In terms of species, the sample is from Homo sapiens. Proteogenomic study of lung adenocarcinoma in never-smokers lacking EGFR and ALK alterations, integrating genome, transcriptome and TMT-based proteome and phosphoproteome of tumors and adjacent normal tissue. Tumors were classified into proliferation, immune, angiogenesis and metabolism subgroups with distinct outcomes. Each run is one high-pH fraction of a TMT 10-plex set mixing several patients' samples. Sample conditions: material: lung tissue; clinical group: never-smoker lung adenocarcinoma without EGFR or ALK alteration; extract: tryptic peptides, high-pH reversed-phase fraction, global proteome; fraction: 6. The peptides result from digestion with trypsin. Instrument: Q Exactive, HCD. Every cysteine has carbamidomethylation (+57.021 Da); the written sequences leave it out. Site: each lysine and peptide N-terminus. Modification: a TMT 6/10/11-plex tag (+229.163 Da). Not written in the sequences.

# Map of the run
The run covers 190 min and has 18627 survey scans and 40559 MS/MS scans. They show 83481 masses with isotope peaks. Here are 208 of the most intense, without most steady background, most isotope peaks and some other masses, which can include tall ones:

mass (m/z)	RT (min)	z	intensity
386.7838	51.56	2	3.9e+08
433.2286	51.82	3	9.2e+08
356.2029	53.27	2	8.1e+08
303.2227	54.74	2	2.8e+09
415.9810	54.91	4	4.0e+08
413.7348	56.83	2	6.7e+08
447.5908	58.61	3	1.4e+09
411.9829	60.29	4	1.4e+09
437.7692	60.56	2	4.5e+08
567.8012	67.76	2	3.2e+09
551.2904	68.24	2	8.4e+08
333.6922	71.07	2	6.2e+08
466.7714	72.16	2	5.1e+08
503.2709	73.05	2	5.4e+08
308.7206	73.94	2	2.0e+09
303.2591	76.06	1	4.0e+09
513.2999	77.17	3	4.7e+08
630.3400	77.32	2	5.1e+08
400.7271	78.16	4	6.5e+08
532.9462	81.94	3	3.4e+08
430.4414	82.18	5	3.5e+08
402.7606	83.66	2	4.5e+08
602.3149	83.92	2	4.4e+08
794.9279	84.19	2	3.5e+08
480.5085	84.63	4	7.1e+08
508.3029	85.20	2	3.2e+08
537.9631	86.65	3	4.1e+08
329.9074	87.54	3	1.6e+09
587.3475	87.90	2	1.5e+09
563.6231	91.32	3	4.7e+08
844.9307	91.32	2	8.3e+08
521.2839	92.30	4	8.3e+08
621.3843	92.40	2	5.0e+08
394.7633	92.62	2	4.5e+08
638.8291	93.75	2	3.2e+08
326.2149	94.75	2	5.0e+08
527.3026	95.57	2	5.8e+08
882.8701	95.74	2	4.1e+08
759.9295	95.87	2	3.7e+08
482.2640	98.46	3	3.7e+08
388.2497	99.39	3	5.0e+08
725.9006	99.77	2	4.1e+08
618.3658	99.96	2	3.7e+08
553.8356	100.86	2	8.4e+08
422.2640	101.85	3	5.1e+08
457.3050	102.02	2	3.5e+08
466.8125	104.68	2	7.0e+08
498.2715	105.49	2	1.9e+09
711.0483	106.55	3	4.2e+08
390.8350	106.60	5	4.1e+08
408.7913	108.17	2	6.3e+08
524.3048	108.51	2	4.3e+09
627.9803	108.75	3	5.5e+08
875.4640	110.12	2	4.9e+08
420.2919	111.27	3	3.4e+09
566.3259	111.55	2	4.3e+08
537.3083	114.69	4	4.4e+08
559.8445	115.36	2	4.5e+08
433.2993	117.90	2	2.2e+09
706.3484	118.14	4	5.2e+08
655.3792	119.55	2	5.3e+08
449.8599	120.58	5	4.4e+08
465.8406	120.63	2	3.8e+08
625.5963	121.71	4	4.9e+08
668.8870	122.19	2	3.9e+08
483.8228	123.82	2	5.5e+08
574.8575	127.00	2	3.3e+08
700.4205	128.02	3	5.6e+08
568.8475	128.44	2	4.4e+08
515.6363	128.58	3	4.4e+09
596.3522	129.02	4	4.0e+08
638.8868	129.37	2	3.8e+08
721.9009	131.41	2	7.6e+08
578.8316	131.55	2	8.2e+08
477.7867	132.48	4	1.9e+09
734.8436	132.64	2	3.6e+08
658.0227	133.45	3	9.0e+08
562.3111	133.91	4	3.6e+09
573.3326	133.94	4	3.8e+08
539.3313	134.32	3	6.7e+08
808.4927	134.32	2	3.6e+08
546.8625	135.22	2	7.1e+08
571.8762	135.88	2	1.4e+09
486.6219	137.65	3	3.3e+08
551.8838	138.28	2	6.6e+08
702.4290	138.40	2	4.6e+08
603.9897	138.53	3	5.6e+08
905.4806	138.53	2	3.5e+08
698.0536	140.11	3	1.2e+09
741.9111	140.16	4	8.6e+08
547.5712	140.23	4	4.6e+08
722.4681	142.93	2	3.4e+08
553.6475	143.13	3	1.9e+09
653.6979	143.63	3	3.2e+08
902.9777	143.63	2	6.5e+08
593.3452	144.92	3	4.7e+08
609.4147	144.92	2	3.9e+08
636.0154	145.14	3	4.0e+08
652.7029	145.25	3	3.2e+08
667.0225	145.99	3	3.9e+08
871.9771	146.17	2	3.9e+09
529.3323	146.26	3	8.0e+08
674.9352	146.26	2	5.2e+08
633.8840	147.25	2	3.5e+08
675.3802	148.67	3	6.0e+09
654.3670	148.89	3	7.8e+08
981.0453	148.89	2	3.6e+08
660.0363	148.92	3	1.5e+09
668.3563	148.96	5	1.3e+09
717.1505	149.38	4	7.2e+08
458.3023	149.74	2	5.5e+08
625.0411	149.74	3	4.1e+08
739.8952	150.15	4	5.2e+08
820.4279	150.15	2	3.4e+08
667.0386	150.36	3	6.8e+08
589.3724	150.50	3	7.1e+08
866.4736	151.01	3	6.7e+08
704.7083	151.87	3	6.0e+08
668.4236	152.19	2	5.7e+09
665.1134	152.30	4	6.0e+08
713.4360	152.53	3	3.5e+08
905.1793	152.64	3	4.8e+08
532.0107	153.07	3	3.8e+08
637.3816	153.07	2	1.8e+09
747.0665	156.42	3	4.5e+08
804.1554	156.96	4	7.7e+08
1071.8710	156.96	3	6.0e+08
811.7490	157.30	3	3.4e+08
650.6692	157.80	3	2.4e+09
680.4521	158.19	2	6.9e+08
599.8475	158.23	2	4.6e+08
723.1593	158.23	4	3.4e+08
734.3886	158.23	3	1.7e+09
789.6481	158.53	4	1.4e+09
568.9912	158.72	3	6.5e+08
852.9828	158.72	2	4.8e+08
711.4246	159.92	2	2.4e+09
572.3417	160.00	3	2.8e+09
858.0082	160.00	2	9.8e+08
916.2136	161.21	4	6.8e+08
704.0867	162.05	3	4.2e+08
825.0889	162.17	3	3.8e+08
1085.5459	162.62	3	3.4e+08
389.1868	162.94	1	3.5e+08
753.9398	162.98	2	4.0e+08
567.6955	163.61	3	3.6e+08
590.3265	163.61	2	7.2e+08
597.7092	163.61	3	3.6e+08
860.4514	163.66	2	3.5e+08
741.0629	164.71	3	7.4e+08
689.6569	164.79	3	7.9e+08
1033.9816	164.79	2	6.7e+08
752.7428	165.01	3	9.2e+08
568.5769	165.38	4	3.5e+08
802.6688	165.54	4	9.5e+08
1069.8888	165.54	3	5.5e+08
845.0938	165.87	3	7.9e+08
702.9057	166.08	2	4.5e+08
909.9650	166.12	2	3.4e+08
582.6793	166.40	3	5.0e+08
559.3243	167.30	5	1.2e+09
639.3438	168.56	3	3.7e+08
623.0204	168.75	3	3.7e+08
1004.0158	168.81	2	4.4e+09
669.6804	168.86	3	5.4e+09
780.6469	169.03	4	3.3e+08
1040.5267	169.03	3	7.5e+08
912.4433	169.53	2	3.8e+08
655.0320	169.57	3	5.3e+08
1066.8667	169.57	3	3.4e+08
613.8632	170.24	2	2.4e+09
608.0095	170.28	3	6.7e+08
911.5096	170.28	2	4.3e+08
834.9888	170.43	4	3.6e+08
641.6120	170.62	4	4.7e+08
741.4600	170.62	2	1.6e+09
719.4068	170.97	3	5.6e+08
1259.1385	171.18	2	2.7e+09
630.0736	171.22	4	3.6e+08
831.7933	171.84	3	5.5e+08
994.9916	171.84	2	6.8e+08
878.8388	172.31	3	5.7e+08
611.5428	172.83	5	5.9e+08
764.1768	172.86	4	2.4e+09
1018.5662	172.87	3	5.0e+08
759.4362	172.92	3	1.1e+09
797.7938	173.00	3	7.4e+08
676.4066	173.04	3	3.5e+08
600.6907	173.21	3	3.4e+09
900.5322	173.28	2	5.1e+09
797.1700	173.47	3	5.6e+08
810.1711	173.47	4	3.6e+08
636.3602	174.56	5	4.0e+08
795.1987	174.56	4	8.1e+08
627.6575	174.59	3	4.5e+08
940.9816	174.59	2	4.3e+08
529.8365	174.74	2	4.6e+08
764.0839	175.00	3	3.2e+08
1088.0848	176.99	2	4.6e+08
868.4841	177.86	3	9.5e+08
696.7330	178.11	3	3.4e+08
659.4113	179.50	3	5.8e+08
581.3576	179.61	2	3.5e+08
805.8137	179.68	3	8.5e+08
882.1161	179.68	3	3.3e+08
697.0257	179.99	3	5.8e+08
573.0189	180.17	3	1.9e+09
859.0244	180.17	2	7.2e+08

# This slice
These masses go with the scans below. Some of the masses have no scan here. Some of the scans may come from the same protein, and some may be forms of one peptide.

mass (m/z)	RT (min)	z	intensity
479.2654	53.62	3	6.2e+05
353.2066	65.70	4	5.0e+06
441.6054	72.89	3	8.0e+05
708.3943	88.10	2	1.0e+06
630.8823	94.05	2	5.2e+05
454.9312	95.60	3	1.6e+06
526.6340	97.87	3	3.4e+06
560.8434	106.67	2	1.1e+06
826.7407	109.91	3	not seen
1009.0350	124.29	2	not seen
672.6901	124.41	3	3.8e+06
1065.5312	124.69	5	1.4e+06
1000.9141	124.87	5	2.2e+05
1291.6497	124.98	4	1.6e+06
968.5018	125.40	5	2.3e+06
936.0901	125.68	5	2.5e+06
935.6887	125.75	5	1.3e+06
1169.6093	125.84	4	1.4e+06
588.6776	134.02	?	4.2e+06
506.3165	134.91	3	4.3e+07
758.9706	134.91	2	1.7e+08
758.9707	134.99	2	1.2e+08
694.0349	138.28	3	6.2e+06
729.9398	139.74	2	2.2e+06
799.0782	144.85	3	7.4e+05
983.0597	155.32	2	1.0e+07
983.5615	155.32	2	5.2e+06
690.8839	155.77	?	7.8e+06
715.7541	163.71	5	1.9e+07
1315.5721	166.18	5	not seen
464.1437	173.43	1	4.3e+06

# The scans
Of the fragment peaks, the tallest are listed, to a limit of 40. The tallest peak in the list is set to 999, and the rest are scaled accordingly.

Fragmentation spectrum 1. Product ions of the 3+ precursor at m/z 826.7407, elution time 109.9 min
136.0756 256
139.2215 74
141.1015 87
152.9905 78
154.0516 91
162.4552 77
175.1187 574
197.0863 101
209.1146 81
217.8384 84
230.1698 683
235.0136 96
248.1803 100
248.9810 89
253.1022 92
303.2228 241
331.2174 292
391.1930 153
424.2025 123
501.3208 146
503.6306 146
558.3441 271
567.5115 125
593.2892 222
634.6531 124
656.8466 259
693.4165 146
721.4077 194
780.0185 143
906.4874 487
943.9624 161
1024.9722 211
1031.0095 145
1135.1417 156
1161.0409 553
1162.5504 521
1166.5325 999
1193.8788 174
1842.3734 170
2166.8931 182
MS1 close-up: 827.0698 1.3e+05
Fragment assignments: 136.0756 (immonium Y) | 175.1187 (y1) | 230.1698 (whole tag) | 303.2228 (a1) | 331.2174 (b1) | 391.1930 (y3) | 501.3208 (b3) | 558.3441 (b4) | 593.2892 (y5) | 656.8466 (b10(2+)) | 693.4165 (a5) | 721.4077 (b5) | 906.4874 (b7) | 1024.9722 (y18(2+)) | 1166.5325 (y10)
Proposed sequence: TVAGYGQYSRPAEFETTSER - 99%
Protein: Ephrin type-B receptor 3 (EPHB3, P54753)

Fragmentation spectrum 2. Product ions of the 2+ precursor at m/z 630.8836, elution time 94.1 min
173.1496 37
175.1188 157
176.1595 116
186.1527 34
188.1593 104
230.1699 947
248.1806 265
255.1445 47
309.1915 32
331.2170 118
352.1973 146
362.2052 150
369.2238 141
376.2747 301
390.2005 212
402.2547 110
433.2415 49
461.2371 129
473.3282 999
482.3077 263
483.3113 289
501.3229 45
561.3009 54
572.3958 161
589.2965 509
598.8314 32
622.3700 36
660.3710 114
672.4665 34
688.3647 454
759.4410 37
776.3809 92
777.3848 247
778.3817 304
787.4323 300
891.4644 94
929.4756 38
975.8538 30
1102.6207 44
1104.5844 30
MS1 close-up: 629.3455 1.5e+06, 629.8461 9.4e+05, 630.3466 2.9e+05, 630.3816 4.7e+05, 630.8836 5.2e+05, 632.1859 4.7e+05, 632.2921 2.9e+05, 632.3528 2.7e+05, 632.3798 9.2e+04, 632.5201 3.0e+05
Fragment assignments: 230.1699 (whole tag) | 362.2052 (a1) | 376.2747 (y1) | 390.2005 (b1) | 433.2415 (a2) | 461.2371 (b2) | 473.3282 (y2) | 561.3009 (a3) | 572.3958 (y3) | 589.2965 (b3) | 660.3710 (a4) | 688.3647 (b4) | 759.4410 (a5) | 787.4323 (b5)
Proposed sequence: CAQVVPK at M+1 - 99%
Protein: SH3 domain and tetratricopeptide repeat-containing protein 1 (SH3TC1, Q8TE82)

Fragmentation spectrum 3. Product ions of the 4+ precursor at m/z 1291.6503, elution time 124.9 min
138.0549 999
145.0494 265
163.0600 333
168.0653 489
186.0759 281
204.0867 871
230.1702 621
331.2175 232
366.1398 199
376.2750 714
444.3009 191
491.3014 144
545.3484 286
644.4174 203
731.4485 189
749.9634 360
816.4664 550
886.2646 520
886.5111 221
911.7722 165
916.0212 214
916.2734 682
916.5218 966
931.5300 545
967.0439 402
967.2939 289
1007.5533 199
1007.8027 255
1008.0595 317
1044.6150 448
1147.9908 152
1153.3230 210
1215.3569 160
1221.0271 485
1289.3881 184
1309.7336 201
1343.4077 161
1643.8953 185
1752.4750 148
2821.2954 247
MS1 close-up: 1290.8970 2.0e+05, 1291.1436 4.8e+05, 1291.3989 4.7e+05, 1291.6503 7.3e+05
Fragment assignments: 138.0549 (ox HexNAc fragment) | 168.0653 (ox HexNAc-2H2O) | 186.0759 (ox HexNAc-H2O) | 204.0867 (ox HexNAc) | 230.1702 (whole tag) | 331.2175 (b1) | 366.1398 (ox HexHexNAc) | 376.2750 (y1) | 444.3009 (b2) | 491.3014 (y2) | 545.3484 (b3) | 644.4174 (b4) | 731.4485 (b5) | 749.9634 (b10(2+)) | 816.4664 (y5) | 916.0212 (Y1(4+)) | 916.2734 (Y1(4+) M+1) | 916.5218 (Y1(4+) M+2) | 931.5300 (b7) | 1044.6150 (b8) | 1153.3230 (Y0(3+)) | 1221.0271 (Y1(3+))
Proposed sequence: TITVSAELPKPSISSNNSKPVEDK plus an N-glycan near 1705 Da; its composition is open, taking the precursor as the M+1 isotope peak - 90%
Protein: Cell adhesion molecule CEACAM5 (CEACAM5, P06731)

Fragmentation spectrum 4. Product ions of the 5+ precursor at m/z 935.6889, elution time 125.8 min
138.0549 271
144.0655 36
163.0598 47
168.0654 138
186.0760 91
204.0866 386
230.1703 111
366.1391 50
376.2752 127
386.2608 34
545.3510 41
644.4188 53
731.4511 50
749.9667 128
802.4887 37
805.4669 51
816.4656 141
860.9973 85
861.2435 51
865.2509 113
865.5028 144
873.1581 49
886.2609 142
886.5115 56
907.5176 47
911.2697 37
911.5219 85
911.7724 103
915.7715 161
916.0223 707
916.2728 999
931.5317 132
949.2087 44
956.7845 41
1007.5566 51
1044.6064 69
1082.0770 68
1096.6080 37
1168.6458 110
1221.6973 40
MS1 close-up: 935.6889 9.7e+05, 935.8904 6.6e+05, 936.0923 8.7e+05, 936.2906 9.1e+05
Fragment assignments: 138.0549 (ox HexNAc fragment) | 144.0655 (ox HexNAc fragment) | 168.0654 (ox HexNAc-2H2O) | 186.0760 (ox HexNAc-H2O) | 204.0866 (ox HexNAc) | 230.1703 (whole tag) | 366.1391 (ox HexHexNAc) | 376.2752 (y1) | 545.3510 (b3) | 644.4188 (b4) | 731.4511 (b5) | 749.9667 (b10(2+)) | 802.4887 (b6) | 805.4669 (y16(3+)) | 816.4656 (y5) | 865.2509 (Y0(4+)) | 865.5028 (Y0(4+) M+1) | 916.0223 (Y1(4+)) | 916.2728 (Y1(4+) M+1) | 931.5317 (b7) | 1044.6064 (b8)
Proposed sequence: TITVSAELPKPSISSN[Glycan:HexNAc2Hex5]NSKPVEDK - 90%
Protein: Cell adhesion molecule CEACAM5 (CEACAM5, P06731)

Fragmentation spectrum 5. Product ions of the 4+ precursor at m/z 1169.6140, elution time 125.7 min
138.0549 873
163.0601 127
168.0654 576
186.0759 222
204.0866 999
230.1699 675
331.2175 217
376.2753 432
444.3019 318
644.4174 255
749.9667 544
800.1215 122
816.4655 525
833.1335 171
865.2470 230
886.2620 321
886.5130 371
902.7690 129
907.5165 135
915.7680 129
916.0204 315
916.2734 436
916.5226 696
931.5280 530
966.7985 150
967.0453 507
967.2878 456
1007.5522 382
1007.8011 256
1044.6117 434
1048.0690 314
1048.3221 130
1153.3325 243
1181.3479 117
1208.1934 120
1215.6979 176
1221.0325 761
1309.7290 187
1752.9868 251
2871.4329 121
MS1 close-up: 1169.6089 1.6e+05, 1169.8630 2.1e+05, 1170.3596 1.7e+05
Fragment assignments: 138.0549 (ox HexNAc fragment) | 168.0654 (ox HexNAc-2H2O) | 186.0759 (ox HexNAc-H2O) | 204.0866 (ox HexNAc) | 230.1699 (whole tag) | 331.2175 (b1) | 376.2753 (y1) | 444.3019 (b2) | 644.4174 (b4) | 749.9667 (b10(2+)) | 816.4655 (y5) | 865.2470 (Y0(4+)) | 916.0204 (Y1(4+)) | 916.2734 (Y1(4+) M+1) | 916.5226 (Y1(4+) M+2) | 931.5280 (b7) | 966.7985 (Y2(4+)) | 967.0453 (Y2(4+) M+1) | 967.2878 (Y2(4+) M+2) | 1044.6117 (b8) | 1153.3325 (Y0(3+)) | 1221.0325 (Y1(3+))
Proposed sequence: TITVSAELPKPSISSN[Glycan:HexNAc2Hex5]NSKPVEDK at M+1 - 90%
Protein: Cell adhesion molecule CEACAM5 (CEACAM5, P06731)

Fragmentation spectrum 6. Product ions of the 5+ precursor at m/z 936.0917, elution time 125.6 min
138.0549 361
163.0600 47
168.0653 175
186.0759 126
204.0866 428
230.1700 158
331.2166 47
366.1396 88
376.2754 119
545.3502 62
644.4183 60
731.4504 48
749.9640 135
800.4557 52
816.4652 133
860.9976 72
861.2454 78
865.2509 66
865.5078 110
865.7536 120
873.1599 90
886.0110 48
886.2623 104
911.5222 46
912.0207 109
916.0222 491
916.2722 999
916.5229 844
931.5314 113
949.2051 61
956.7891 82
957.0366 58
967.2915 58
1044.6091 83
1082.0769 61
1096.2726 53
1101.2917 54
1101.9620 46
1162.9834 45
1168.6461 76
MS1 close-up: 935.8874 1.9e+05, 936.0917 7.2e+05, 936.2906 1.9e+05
Fragment assignments: 138.0549 (ox HexNAc fragment) | 168.0653 (ox HexNAc-2H2O) | 186.0759 (ox HexNAc-H2O) | 204.0866 (ox HexNAc) | 230.1700 (whole tag) | 331.2166 (b1) | 366.1396 (ox HexHexNAc) | 376.2754 (y1) | 545.3502 (b3) | 644.4183 (b4) | 731.4504 (b5) | 749.9640 (b10(2+)) | 816.4652 (y5) | 865.2509 (Y0(4+)) | 865.5078 (Y0(4+) M+1) | 865.7536 (Y0(4+) M+2) | 916.0222 (Y1(4+)) | 916.2722 (Y1(4+) M+1) | 916.5229 (Y1(4+) M+2) | 931.5314 (b7) | 1044.6091 (b8)
Proposed sequence: TITVSAELPKPSISSN[Glycan:HexNAc2Hex5]NSKPVEDK at M+2 - 90%
Protein: Cell adhesion molecule CEACAM5 (CEACAM5, P06731)

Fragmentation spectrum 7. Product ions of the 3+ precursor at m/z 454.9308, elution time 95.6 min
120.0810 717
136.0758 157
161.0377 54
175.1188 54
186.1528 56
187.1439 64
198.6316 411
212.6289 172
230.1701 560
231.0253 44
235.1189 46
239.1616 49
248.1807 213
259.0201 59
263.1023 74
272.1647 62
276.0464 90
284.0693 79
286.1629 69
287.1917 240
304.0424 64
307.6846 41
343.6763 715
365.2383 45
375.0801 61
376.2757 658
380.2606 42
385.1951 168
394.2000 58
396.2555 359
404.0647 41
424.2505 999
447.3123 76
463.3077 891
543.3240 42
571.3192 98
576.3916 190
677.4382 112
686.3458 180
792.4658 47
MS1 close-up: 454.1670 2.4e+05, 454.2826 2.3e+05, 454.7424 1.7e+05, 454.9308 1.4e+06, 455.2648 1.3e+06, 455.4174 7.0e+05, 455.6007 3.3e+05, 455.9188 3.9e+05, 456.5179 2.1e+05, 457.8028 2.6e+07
Fragment assignments: 120.0810 (immonium F) | 212.6289 (b2(2+)) | 230.1701 (whole tag) | 263.1023 (int. FD) | 286.1629 (b3(2+)) | 287.1917 (b1) | 343.6763 (b4(2+)) | 376.2757 (y1) | 385.1951 (b5-18(2+)) | 394.2000 (b5(2+)) | 396.2555 (a2) | 424.2505 (b2) | 463.3077 (y2) | 543.3240 (a3) | 571.3192 (b3) | 576.3916 (y3) | 677.4382 (y4) | 686.3458 (b4) | 792.4658 (y5)
Proposed sequence: GHFDTLSK - 99%
Protein: Protein S100-A12 (S100A12, P80511)

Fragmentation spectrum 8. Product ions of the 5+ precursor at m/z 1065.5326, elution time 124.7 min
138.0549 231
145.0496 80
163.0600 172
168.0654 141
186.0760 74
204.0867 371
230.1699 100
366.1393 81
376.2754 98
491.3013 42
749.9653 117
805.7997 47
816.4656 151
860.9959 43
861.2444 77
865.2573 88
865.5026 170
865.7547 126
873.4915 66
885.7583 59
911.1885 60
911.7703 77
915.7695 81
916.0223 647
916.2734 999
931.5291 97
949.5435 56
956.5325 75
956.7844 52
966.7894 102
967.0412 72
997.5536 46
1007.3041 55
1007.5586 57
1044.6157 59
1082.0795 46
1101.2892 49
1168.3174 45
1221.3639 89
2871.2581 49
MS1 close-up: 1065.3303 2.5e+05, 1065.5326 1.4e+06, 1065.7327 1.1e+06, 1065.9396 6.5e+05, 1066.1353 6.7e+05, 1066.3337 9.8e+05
Fragment assignments: 138.0549 (ox HexNAc fragment) | 168.0654 (ox HexNAc-2H2O) | 186.0760 (ox HexNAc-H2O) | 204.0867 (ox HexNAc) | 230.1699 (whole tag) | 366.1393 (ox HexHexNAc) | 376.2754 (y1) | 491.3013 (y2) | 749.9653 (b10(2+)) | 816.4656 (y5) | 865.2573 (Y0(4+)) | 865.5026 (Y0(4+) M+1) | 865.7547 (Y0(4+) M+2) | 916.0223 (Y1(4+)) | 916.2734 (Y1(4+) M+1) | 931.5291 (b7) | 966.7894 (Y2(4+)) | 967.0412 (Y2(4+) M+1) | 1007.3041 (Y3(4+)) | 1007.5586 (Y3(4+) M+1) | 1044.6157 (b8)
Proposed sequence: TITVSAELPKPSISSN[Glycan:HexNAc2Hex9]NSKPVEDK at M+1 - 90%
Protein: Cell adhesion molecule CEACAM5 (CEACAM5, P06731)

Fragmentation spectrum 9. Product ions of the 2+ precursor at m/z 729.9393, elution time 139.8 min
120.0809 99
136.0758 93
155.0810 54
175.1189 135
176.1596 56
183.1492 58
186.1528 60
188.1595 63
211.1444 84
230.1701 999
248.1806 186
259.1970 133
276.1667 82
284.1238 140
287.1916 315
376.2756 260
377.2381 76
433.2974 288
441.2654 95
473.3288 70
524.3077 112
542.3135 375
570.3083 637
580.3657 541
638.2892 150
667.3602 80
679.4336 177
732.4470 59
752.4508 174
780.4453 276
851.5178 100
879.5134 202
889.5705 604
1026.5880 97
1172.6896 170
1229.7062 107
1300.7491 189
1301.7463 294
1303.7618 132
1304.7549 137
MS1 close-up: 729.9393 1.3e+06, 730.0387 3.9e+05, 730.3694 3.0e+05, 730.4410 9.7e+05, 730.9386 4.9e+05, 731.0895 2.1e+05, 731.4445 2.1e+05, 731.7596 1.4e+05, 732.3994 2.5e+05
Fragment assignments: 120.0809 (immonium F) | 230.1701 (whole tag) | 259.1970 (a1) | 284.1238 (int. APD) | 287.1916 (b1) | 376.2756 (y1) | 542.3135 (a4) | 570.3083 (b4) | 667.3602 (b5) | 679.4336 (y4) | 752.4508 (a6) | 780.4453 (b6) | 889.5705 (y6) | 1172.6896 (y9)
Proposed sequence: GAPDPLFGVK - 35%; alternatively GAPDPFLGVK - 35%

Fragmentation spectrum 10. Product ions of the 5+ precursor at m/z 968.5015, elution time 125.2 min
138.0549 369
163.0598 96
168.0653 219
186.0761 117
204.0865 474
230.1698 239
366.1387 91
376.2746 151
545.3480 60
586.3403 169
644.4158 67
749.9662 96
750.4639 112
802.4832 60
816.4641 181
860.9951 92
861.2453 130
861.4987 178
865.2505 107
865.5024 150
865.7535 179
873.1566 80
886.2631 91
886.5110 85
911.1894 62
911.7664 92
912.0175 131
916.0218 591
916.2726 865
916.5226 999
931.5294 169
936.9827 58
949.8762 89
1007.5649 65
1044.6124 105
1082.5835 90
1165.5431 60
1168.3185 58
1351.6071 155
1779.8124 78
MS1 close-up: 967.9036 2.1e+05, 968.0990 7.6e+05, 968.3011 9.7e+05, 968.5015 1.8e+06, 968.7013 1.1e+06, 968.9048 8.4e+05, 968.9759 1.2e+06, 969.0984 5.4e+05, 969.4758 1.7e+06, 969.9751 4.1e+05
Fragment assignments: 138.0549 (ox HexNAc fragment) | 168.0653 (ox HexNAc-2H2O) | 186.0761 (ox HexNAc-H2O) | 204.0865 (ox HexNAc) | 230.1698 (whole tag) | 366.1387 (ox HexHexNAc) | 376.2746 (y1) | 545.3480 (b3) | 644.4158 (b4) | 749.9662 (b10(2+)) | 750.4639 (b10(2+) M+1) | 802.4832 (b6) | 816.4641 (y5) | 865.2505 (Y0(4+)) | 865.5024 (Y0(4+) M+1) | 865.7535 (Y0(4+) M+2) | 916.0218 (Y1(4+)) | 916.2726 (Y1(4+) M+1) | 916.5226 (Y1(4+) M+2) | 931.5294 (b7) | 1044.6124 (b8)
Proposed sequence: TITVSAELPKPSISSN[Glycan:HexNAc2Hex6]NSKPVEDK at M+2 - 90%
Protein: Cell adhesion molecule CEACAM5 (CEACAM5, P06731)

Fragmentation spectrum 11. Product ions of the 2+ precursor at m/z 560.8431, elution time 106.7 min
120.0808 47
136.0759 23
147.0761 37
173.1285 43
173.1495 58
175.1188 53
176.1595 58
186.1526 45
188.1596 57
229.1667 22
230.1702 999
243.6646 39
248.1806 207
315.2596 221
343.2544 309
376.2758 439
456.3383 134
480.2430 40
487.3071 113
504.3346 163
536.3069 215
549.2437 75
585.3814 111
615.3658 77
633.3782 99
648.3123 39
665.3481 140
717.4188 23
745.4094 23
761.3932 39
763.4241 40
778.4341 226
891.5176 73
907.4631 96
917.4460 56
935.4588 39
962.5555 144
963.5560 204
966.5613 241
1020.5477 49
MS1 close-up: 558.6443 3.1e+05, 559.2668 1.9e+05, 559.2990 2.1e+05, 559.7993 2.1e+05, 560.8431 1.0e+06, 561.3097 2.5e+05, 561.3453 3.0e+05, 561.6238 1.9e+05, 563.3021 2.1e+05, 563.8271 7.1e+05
Fragment assignments: none made
Proposed sequence: no reliable match

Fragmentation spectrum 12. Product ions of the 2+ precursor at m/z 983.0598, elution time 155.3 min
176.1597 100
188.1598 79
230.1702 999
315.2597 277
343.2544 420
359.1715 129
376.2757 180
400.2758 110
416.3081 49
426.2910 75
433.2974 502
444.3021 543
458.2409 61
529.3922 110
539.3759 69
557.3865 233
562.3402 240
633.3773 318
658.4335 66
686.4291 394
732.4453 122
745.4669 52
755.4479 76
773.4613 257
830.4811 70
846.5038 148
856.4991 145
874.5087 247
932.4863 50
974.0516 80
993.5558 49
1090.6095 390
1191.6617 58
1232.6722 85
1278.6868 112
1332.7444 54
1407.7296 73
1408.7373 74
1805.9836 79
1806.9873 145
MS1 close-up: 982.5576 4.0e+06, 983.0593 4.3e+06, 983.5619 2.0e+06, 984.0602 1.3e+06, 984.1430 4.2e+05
Fragment assignments: 230.1702 (whole tag) | 315.2597 (a1) | 343.2544 (b1) | 359.1715 (int. PFN) | 376.2757 (y1) | 416.3081 (a2) | 426.2910 (b2-18) | 433.2974 (y2) | 444.3021 (b2) | 458.2409 (int. PFNV) | 529.3922 (a3) | 539.3759 (b3-18) | 557.3865 (b3) | 562.3402 (y3) | 633.3773 (y4) | 658.4335 (a4) | 686.4291 (b4) | 732.4453 (y5) | 745.4669 (a5) | 755.4479 (b5-18) | 773.4613 (b5) | 856.4991 (b6-18) | 874.5087 (b6) | 974.0516 (prec-17(2+)) | 993.5558 (y7) | 1090.6095 (y8) | 1191.6617 (y9) | 1232.6722 (b9) | 1278.6868 (y10) | 1407.7296 (y11) | 1408.7373 (y11 M+1)
Proposed sequence: LTIESTPFNVAEGK at M+1 - 99%
Protein: Cell adhesion molecule CEACAM5 (CEACAM5, P06731) (or a close relative)

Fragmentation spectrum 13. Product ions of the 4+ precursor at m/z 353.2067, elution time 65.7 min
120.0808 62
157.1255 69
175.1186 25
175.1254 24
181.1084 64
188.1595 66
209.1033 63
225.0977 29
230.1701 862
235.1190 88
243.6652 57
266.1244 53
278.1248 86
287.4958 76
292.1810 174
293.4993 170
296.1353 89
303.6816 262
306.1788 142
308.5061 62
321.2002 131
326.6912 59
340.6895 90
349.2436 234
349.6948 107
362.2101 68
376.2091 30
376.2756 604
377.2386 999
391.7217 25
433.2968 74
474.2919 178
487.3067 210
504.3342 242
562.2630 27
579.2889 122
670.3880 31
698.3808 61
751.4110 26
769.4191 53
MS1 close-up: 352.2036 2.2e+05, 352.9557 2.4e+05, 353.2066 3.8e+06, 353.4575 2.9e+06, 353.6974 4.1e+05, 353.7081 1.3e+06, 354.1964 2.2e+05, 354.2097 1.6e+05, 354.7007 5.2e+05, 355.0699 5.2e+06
Fragment assignments: 120.0808 (immonium F) | 181.1084 (int. AH-28) | 209.1033 (int. AH) | 225.0977 (int. HS) | 230.1701 (whole tag) | 235.1190 (int. PH) | 266.1244 (int. HQ) | 278.1248 (int. HSA-18) | 296.1353 (int. HSA) | 306.1788 (b3(2+)) | 321.2002 (y3(2+)) | 340.6895 (b4-18(2+)) | 349.2436 (a1) | 349.6948 (b4(2+)) | 376.2091 (b5-18(2+)) | 376.2756 (y1) | 377.2386 (b1) | 391.7217 (y5-17(2+)) | 474.2919 (b2) | 487.3067 (y2-17) | 504.3342 (y2) | 670.3880 (a4) | 698.3808 (b4) | 751.4110 (b5-18) | 769.4191 (b5)
Proposed sequence: FPHSAHQK - 99%
Protein: Large ribosomal subunit protein eL14 (RPL14, P50914)

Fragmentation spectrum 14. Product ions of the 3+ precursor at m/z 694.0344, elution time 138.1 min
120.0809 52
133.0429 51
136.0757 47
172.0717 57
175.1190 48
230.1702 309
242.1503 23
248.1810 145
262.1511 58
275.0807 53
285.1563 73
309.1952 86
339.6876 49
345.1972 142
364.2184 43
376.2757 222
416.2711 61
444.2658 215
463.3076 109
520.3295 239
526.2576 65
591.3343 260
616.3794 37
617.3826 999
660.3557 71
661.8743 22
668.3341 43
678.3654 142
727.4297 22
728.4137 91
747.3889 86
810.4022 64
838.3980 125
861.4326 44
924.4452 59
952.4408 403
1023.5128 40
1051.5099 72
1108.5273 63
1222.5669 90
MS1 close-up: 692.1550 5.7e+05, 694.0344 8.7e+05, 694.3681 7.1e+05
Fragment assignments: 120.0809 (immonium F) | 133.0429 (immonium C(cam)) | 172.0717 (int. GN) | 230.1702 (whole tag) | 242.1503 (int. LQ) | 275.0807 (int. CN) | 285.1563 (int. GNL) | 309.1952 (y4(2+)) | 345.1972 (b1) | 364.2184 (y5-18(2+)) | 376.2757 (y1) | 416.2711 (a2) | 444.2658 (b2) | 463.3076 (y2) | 520.3295 (y3) | 591.3343 (b3) | 617.3826 (y4) | 660.3557 (b4-18) | 678.3654 (b4) | 727.4297 (y5-18) | 728.4137 (y5-17) | 810.4022 (y13-17(2+)) | 838.3980 (b5) | 924.4452 (a6) | 952.4408 (b6) | 1023.5128 (a7) | 1051.5099 (b7) | 1108.5273 (b8) | 1222.5669 (b9)
Proposed sequence: DVFSCNVGNLQPGSK - 99%
Protein: von Willebrand factor A domain-containing protein 5A (VWA5A, O00534)

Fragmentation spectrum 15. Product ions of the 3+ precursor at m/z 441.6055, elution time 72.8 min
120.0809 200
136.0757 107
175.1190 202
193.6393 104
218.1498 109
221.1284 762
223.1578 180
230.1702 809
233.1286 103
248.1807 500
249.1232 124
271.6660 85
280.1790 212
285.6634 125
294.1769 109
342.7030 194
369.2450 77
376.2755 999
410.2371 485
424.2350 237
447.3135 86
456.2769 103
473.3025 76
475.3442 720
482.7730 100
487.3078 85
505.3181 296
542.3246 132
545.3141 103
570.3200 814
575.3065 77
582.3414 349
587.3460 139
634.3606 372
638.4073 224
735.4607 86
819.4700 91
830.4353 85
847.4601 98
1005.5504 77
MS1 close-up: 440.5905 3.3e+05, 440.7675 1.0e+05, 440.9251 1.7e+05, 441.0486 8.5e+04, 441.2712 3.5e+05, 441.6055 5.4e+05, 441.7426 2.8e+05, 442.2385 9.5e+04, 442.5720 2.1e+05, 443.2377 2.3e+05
Fragment assignments: 136.0757 (immonium Y) | 193.6393 (b1(2+)) | 230.1702 (whole tag) | 285.6634 (b3-17(2+)) | 294.1769 (b3(2+)) | 342.7030 (b4(2+)) | 376.2755 (y1) | 424.2350 (b5(2+)) | 456.2769 (b2-17) | 473.3025 (b2) | 475.3442 (y2) | 570.3200 (b3-17) | 587.3460 (b3) | 638.4073 (y3) | 735.4607 (y4) | 819.4700 (a5) | 830.4353 (b5-17) | 847.4601 (b5)
Proposed sequence: RSNPYVK at M+1 - 99%
Protein: Synaptotagmin-like protein 4 (SYTL4, Q96C24)

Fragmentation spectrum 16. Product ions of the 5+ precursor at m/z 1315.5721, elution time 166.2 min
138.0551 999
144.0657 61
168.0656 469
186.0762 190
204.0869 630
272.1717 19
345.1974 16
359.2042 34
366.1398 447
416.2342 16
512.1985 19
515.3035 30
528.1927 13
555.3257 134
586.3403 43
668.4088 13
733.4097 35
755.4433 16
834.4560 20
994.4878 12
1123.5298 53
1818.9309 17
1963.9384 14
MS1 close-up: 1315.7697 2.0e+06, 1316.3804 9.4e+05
Fragment assignments: none made
Proposed sequence: no confident match

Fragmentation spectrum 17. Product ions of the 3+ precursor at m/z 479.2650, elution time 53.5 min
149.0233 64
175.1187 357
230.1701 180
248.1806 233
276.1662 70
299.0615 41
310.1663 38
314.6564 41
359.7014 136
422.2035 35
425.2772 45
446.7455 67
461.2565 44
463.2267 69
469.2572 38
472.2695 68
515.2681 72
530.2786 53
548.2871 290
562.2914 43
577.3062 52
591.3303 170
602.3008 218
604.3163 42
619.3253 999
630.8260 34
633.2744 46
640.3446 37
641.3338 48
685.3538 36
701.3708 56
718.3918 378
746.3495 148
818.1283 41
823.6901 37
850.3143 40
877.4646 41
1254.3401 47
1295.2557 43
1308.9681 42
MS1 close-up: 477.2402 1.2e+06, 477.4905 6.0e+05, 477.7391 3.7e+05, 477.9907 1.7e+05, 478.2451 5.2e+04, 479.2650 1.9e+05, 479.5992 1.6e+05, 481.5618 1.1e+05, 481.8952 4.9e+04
Fragment assignments: 175.1187 (y1) | 230.1701 (whole tag) | 310.1663 (y6(2+)) | 359.7014 (y7(2+)) | 461.2565 (b3) | 515.2681 (y5-17) | 530.2786 (b4-18) | 548.2871 (b4) | 591.3303 (a5) | 602.3008 (y6-17) | 619.3253 (b5) | 701.3708 (y7-17) | 718.3918 (b6)
Proposed sequence: SSGSAVVSGGSRR - 99%
Protein: Keratin, type II cytoskeletal 2 epidermal (KRT2, P35908) (or a close relative), a common contaminant

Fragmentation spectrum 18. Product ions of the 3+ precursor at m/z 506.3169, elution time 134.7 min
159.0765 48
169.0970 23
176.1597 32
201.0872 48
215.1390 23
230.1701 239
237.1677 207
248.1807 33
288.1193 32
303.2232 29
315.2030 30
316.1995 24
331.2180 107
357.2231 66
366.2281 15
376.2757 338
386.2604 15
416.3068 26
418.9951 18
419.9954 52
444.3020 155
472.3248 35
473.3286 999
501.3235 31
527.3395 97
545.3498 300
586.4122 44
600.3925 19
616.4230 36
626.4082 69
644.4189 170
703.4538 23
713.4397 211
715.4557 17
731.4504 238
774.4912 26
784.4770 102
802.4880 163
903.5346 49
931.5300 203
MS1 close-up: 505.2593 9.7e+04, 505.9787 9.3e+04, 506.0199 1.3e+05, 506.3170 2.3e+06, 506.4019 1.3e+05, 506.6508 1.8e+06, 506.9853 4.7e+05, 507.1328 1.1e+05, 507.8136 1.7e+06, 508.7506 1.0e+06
Fragment assignments: 159.0765 (int. SA) | 201.0872 (int. AE) | 215.1390 (int. IT) | 230.1701 (whole tag) | 237.1677 (y2(2+)) | 288.1193 (int. SAE) | 303.2232 (a1) | 331.2180 (b1) | 376.2757 (y1) | 416.3068 (a2) | 444.3020 (b2) | 473.3286 (y2) | 527.3395 (b3-18) | 545.3498 (b3) | 586.4122 (y3) | 616.4230 (a4) | 626.4082 (b4-18) | 644.4189 (b4) | 703.4538 (a5) | 713.4397 (b5-18) | 715.4557 (y4) | 731.4504 (b5) | 774.4912 (a6) | 784.4770 (b6-18) | 802.4880 (b6) | 903.5346 (a7) | 931.5300 (b7)
Proposed sequence: TITVSAELPK - 99%
Protein: Cell adhesion molecule CEACAM5 (CEACAM5, P06731)

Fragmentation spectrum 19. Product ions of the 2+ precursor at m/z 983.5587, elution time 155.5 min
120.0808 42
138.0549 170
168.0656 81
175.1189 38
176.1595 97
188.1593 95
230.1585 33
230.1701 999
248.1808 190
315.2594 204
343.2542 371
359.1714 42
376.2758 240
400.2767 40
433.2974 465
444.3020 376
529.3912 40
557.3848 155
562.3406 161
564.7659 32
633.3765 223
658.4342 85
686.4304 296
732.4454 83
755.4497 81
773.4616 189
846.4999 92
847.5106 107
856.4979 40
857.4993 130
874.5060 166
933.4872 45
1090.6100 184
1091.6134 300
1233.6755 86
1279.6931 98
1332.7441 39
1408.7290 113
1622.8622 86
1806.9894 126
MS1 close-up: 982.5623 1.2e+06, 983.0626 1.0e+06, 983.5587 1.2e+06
Fragment assignments: 120.0808 (immonium F) | 230.1701 (whole tag) | 315.2594 (a1) | 343.2542 (b1) | 359.1714 (int. PFN) | 376.2758 (y1) | 433.2974 (y2) | 444.3020 (b2) | 529.3912 (a3) | 557.3848 (b3) | 562.3406 (y3) | 633.3765 (y4) | 658.4342 (a4) | 686.4304 (b4) | 732.4454 (y5) | 755.4497 (b5-18) | 773.4616 (b5) | 856.4979 (b6-18) | 857.4993 (b6-18 M+1) | 874.5060 (b6) | 1090.6100 (y8) | 1091.6134 (y8 M+1)
Proposed sequence: LTIESTPFNVAEGK at M+2 - 70%; alternatively LTIESTPFN[Deamidated]VAEGK at M+1 - 30%
Protein: Cell adhesion molecule CEACAM5 (CEACAM5, P06731) (or a close relative)

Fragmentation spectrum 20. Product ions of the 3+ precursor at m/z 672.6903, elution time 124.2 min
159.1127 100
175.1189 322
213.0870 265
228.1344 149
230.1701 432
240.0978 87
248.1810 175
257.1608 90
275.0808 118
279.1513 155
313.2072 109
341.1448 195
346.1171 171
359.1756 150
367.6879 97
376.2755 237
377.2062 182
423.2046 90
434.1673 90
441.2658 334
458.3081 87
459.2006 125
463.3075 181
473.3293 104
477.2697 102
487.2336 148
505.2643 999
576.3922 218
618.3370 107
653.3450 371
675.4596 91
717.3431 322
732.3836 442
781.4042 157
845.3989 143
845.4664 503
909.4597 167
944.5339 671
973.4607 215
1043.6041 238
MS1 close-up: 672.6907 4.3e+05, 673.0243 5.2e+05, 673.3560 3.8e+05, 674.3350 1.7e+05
Fragment assignments: 175.1189 (y1) | 213.0870 (int. PD) | 228.1344 (int. QV) | 230.1701 (whole tag) | 257.1608 (y2-17) | 275.0808 (int. NC) | 341.1448 (int. QPD) | 346.1171 (int. NCA) | 377.2062 (b1) | 441.2658 (b2-64) | 458.3081 (y4) | 459.2006 (int. INCA) | 477.2697 (a2) | 487.2336 (int. VINC) | 505.2643 (b2) | 618.3370 (y5) | 653.3450 (b4-64) | 717.3431 (b4) | 732.3836 (y6) | 781.4042 (b5-64) | 845.3989 (b5) | 845.4664 (y7) | 909.4597 (b6-64) | 944.5339 (y8) | 973.4607 (b6) | 1043.6041 (y9)
Proposed sequence: M[Oxidation]QPDQQVVINCAIVR - 99%
Protein: Vasodilator-stimulated phosphoprotein (VASP, P50552)

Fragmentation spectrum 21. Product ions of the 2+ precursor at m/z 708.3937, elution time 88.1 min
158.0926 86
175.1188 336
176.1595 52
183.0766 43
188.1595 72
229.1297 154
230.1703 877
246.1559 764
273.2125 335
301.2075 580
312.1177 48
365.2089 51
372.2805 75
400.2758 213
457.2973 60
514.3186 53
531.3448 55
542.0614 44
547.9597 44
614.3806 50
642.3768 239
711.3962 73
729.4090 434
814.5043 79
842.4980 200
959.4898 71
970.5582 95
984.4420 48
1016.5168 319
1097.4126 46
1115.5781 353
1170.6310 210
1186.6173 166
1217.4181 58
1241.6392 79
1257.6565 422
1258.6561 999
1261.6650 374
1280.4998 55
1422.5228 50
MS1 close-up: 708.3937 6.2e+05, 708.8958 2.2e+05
Fragment assignments: 158.0926 (y1-17) | 175.1188 (y1) | 229.1297 (y2-17) | 230.1703 (whole tag) | 246.1559 (y2) | 273.2125 (a1) | 301.2075 (b1) | 372.2805 (a2) | 400.2758 (b2) | 457.2973 (b3) | 514.3186 (b4) | 614.3806 (a5) | 642.3768 (b5) | 711.3962 (b6-18) | 729.4090 (b6) | 842.4980 (b7) | 959.4898 (y9) | 970.5582 (b8) | 1016.5168 (y10) | 1115.5781 (y11) | 1170.6310 (b10)
Proposed sequence: AVGGQSLQAEAR - 99%
Protein: SH3 domain and tetratricopeptide repeat-containing protein 1 (SH3TC1, Q8TE82)

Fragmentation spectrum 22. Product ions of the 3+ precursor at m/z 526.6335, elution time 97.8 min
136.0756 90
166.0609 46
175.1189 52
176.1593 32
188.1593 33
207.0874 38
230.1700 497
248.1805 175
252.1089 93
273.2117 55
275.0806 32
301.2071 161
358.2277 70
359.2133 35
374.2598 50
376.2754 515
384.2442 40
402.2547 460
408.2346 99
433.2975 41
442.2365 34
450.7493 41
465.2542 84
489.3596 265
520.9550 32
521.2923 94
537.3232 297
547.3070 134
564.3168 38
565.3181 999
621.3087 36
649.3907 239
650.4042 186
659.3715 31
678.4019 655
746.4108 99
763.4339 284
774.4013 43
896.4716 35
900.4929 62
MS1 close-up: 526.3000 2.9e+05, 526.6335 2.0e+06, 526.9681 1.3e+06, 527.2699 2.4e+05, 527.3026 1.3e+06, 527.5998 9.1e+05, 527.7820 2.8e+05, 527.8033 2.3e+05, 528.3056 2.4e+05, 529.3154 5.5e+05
Fragment assignments: 136.0756 (immonium Y) | 230.1700 (whole tag) | 252.1089 (int. HN) | 273.2117 (a1) | 275.0806 (int. NC) | 301.2071 (b1) | 374.2598 (a2) | 376.2754 (y1) | 384.2442 (b2-18) | 402.2547 (b2) | 408.2346 (b5(2+)) | 442.2365 (y5-17(2+)) | 450.7493 (y5(2+)) | 465.2542 (b6(2+)) | 489.3596 (y2) | 520.9550 (prec-17(3+)) | 537.3232 (a3) | 547.3070 (b3-18) | 565.3181 (b3) | 649.3907 (y3) | 650.4042 (a4) | 678.4019 (b4) | 746.4108 (y4-17) | 763.4339 (y4) | 900.4929 (y5)
Proposed sequence: ATYIHNCLK - 99%
Protein: Vacuolar protein sorting-associated protein VTA1 homolog (VTA1, Q9NP79)

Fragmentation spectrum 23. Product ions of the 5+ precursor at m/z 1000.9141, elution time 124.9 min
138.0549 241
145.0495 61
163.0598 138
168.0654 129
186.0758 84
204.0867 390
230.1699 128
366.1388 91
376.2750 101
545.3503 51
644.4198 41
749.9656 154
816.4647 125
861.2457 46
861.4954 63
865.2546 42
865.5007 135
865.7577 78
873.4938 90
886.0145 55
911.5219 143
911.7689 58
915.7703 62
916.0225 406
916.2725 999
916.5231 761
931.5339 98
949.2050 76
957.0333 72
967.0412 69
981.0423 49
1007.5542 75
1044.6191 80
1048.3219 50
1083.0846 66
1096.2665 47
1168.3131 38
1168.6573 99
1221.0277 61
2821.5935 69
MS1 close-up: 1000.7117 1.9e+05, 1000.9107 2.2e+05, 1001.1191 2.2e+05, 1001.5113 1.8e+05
Fragment assignments: 138.0549 (ox HexNAc fragment) | 168.0654 (ox HexNAc-2H2O) | 186.0758 (ox HexNAc-H2O) | 204.0867 (ox HexNAc) | 230.1699 (whole tag) | 366.1388 (ox HexHexNAc) | 376.2750 (y1) | 545.3503 (b3) | 644.4198 (b4) | 749.9656 (b10(2+)) | 816.4647 (y5) | 865.2546 (Y0(4+)) | 865.5007 (Y0(4+) M+1) | 865.7577 (Y0(4+) M+2) | 916.0225 (Y1(4+)) | 916.2725 (Y1(4+) M+1) | 916.5231 (Y1(4+) M+2) | 931.5339 (b7) | 1044.6191 (b8) | 1221.0277 (Y1(3+)) | 2821.5935 (b21-17)
Proposed sequence: TITVSAELPKPSISSNNSKPVEDK plus an N-glycan near 1541 Da; its composition is open, taking the precursor as the M+2 isotope peak - 90%
Protein: Cell adhesion molecule CEACAM5 (CEACAM5, P06731)

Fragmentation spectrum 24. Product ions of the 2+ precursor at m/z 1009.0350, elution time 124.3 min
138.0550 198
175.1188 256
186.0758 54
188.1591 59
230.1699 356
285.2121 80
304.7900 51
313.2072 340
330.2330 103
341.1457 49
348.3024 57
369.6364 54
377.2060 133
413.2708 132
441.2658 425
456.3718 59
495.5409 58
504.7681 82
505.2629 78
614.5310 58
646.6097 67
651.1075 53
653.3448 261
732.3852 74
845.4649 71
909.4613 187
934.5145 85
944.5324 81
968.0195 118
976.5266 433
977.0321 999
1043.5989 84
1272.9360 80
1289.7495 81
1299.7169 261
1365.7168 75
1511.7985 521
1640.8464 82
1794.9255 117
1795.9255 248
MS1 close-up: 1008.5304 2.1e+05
Fragment assignments: 175.1188 (y1) | 230.1699 (whole tag) | 341.1457 (int. QPD) | 377.2060 (b1) | 441.2658 (b2-64) | 505.2629 (b2) | 653.3448 (b4-64) | 732.3852 (y6) | 845.4649 (y7) | 909.4613 (b6-64) | 944.5324 (y8) | 976.5266 (prec-64(2+)) | 977.0321 (prec-64(2+) M+1) | 1043.5989 (y9) | 1299.7169 (y11) | 1511.7985 (y13)
Proposed sequence: M[Oxidation]QPDQQVVINCAIVR at M+1 - 99%
Protein: Vasodilator-stimulated phosphoprotein (VASP, P50552)

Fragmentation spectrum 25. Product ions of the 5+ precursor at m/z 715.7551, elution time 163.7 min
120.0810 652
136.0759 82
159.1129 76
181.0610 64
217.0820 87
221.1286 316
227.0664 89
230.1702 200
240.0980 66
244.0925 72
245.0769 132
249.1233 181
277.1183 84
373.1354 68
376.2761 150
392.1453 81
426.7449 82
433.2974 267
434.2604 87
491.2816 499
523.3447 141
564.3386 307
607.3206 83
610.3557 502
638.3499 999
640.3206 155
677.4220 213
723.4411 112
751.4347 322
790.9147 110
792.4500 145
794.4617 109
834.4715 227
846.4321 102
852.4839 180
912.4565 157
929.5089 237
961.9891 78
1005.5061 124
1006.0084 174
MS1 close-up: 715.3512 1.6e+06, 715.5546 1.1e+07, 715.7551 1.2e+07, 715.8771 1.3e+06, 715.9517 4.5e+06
Fragment assignments: 120.0810 (immonium F) | 217.0820 (int. ED-28) | 221.1286 (int. TF-28) | 227.0664 (int. ED-18) | 230.1702 (whole tag) | 244.0925 (int. DQ) | 245.0769 (int. ED) | 249.1233 (int. TF) | 277.1183 (int. FE) | 373.1354 (int. DEQ) | 376.2761 (y1) | 392.1453 (int. FED) | 433.2974 (y2) | 434.2604 (b2) | 491.2816 (b3) | 564.3386 (y3) | 607.3206 (y8(2+)) | 610.3557 (a4) | 638.3499 (b4) | 677.4220 (y4) | 723.4411 (a5) | 751.4347 (b5) | 792.4500 (y5) | 834.4715 (b6-18) | 852.4839 (b6) | 929.5089 (y6)
Proposed sequence: GFGFITFEDEQSVDQAVNM[Oxidation]HFHDIMGK at M+1 - 85%
Protein: DAZ-associated protein 1 (DAZAP1, Q96EP5)

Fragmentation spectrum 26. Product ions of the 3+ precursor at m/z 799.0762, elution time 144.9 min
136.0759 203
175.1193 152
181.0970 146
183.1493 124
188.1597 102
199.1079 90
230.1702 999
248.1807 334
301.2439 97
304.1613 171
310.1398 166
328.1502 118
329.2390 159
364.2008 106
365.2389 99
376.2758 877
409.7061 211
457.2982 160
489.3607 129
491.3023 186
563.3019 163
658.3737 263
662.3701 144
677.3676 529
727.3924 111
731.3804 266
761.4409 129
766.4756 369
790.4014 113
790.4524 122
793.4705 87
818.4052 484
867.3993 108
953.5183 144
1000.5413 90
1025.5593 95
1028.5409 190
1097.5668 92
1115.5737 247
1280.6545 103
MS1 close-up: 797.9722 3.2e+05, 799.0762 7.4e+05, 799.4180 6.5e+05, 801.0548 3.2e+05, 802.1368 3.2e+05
Fragment assignments: 136.0759 (immonium Y) | 181.0970 (int. PT-18) | 199.1079 (int. PT) | 230.1702 (whole tag) | 301.2439 (a1) | 310.1398 (int. PTE-18) | 328.1502 (int. PTE) | 329.2390 (b1) | 376.2758 (y1) | 457.2982 (b2) | 491.3023 (y2) | 658.3737 (b4) | 677.3676 (y4) | 790.4524 (y5) | 818.4052 (b5) | 953.5183 (y6) | 1000.5413 (a7) | 1028.5409 (b7) | 1097.5668 (b8-18) | 1115.5737 (b8) | 1280.6545 (y9)
Proposed sequence: VQSNCPLSPTEYLGEDK - 99%
Protein: von Willebrand factor A domain-containing protein 5A (VWA5A, O00534)

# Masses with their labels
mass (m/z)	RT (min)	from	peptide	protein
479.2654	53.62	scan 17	SSGSAVVSGGSRR	KRT2 (or a close relative), a contaminant
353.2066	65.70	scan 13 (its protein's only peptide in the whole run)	FPHSAHQK	RPL14 (rests on one peptide)
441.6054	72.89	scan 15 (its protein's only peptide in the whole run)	RSNPYVK at M+1	SYTL4 (rests on one peptide)
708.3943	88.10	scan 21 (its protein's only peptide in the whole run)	AVGGQSLQAEAR	SH3TC1 (rests on one peptide)
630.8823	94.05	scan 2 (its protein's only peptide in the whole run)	CAQVVPK at M+1	SH3TC1 (rests on one peptide)
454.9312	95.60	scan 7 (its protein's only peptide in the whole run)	GHFDTLSK	S100A12 (rests on one peptide)
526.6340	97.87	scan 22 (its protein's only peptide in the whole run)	ATYIHNCLK	VTA1 (rests on one peptide)
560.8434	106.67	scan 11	unknown	-
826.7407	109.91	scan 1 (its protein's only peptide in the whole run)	TVAGYGQYSRPAEFETTSER	EPHB3 (rests on one peptide)
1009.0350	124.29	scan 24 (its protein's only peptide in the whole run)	M[Oxidation]QPDQQVVINCAIVR at M+1	VASP (rests on one peptide)
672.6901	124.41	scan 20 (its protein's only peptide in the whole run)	M[Oxidation]QPDQQVVINCAIVR	VASP (rests on one peptide)
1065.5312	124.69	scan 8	TITVSAELPKPSISSN[Glycan:HexNAc2Hex9]NSKPVEDK at M+1	CEACAM5
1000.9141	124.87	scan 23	TITVSAELPKPSISSNNSKPVEDK, glycosylated (about 1541 Da of glycan, composition uncertain), taking the precursor as the M+2 isotope peak	CEACAM5
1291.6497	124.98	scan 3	TITVSAELPKPSISSNNSKPVEDK with an N-glycan of about 1705 Da, composition not settled, taking the precursor as the M+1 isotope peak	CEACAM5
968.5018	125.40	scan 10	TITVSAELPKPSISSN[Glycan:HexNAc2Hex6]NSKPVEDK at M+2	CEACAM5
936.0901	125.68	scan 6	TITVSAELPKPSISSN[Glycan:HexNAc2Hex5]NSKPVEDK at M+2	CEACAM5
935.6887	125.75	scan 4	TITVSAELPKPSISSN[Glycan:HexNAc2Hex5]NSKPVEDK	CEACAM5
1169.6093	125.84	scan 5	TITVSAELPKPSISSN[Glycan:HexNAc2Hex5]NSKPVEDK at M+1	CEACAM5
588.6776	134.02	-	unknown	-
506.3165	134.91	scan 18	TITVSAELPK	CEACAM5
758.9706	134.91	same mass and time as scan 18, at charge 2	TITVSAELPK	CEACAM5
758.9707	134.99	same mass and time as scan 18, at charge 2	TITVSAELPK	CEACAM5
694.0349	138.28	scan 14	DVFSCNVGNLQPGSK	VWA5A
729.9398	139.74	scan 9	GAPDPLFGVK (only a guess)	-
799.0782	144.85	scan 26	VQSNCPLSPTEYLGEDK	VWA5A
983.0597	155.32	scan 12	LTIESTPFNVAEGK at M+1	CEACAM5 (or a close relative)
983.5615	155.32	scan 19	LTIESTPFNVAEGK at M+2 (uncertain)	CEACAM5 (or a close relative)
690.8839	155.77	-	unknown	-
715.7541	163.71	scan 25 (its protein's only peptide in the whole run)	GFGFITFEDEQSVDQAVNM[Oxidation]HFHDIMGK at M+1	DAZAP1 (rests on one peptide)
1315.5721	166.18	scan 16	unknown	-
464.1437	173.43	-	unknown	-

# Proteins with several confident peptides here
- Scans 2 and 21: 2 peptides of SH3 domain and tetratricopeptide repeat-containing protein 1 (SH3TC1, Q8TE82). These scans cover residues 620-626 and 655-666 of its 1336 residues.
- Scans 3, 4, 5, 6, 8, 10, 12, 18, 19 and 23: 3 peptides of Cell adhesion molecule CEACAM5 (CEACAM5, P06731). These scans cover residues 36-49 and 493-516 of its 702 residues. 1 of the peptides could also come from a close relative.
- Scans 14 and 26: 2 peptides of von Willebrand factor A domain-containing protein 5A (VWA5A, O00534). These scans cover residues 108-122 and 195-211 of its 786 residues.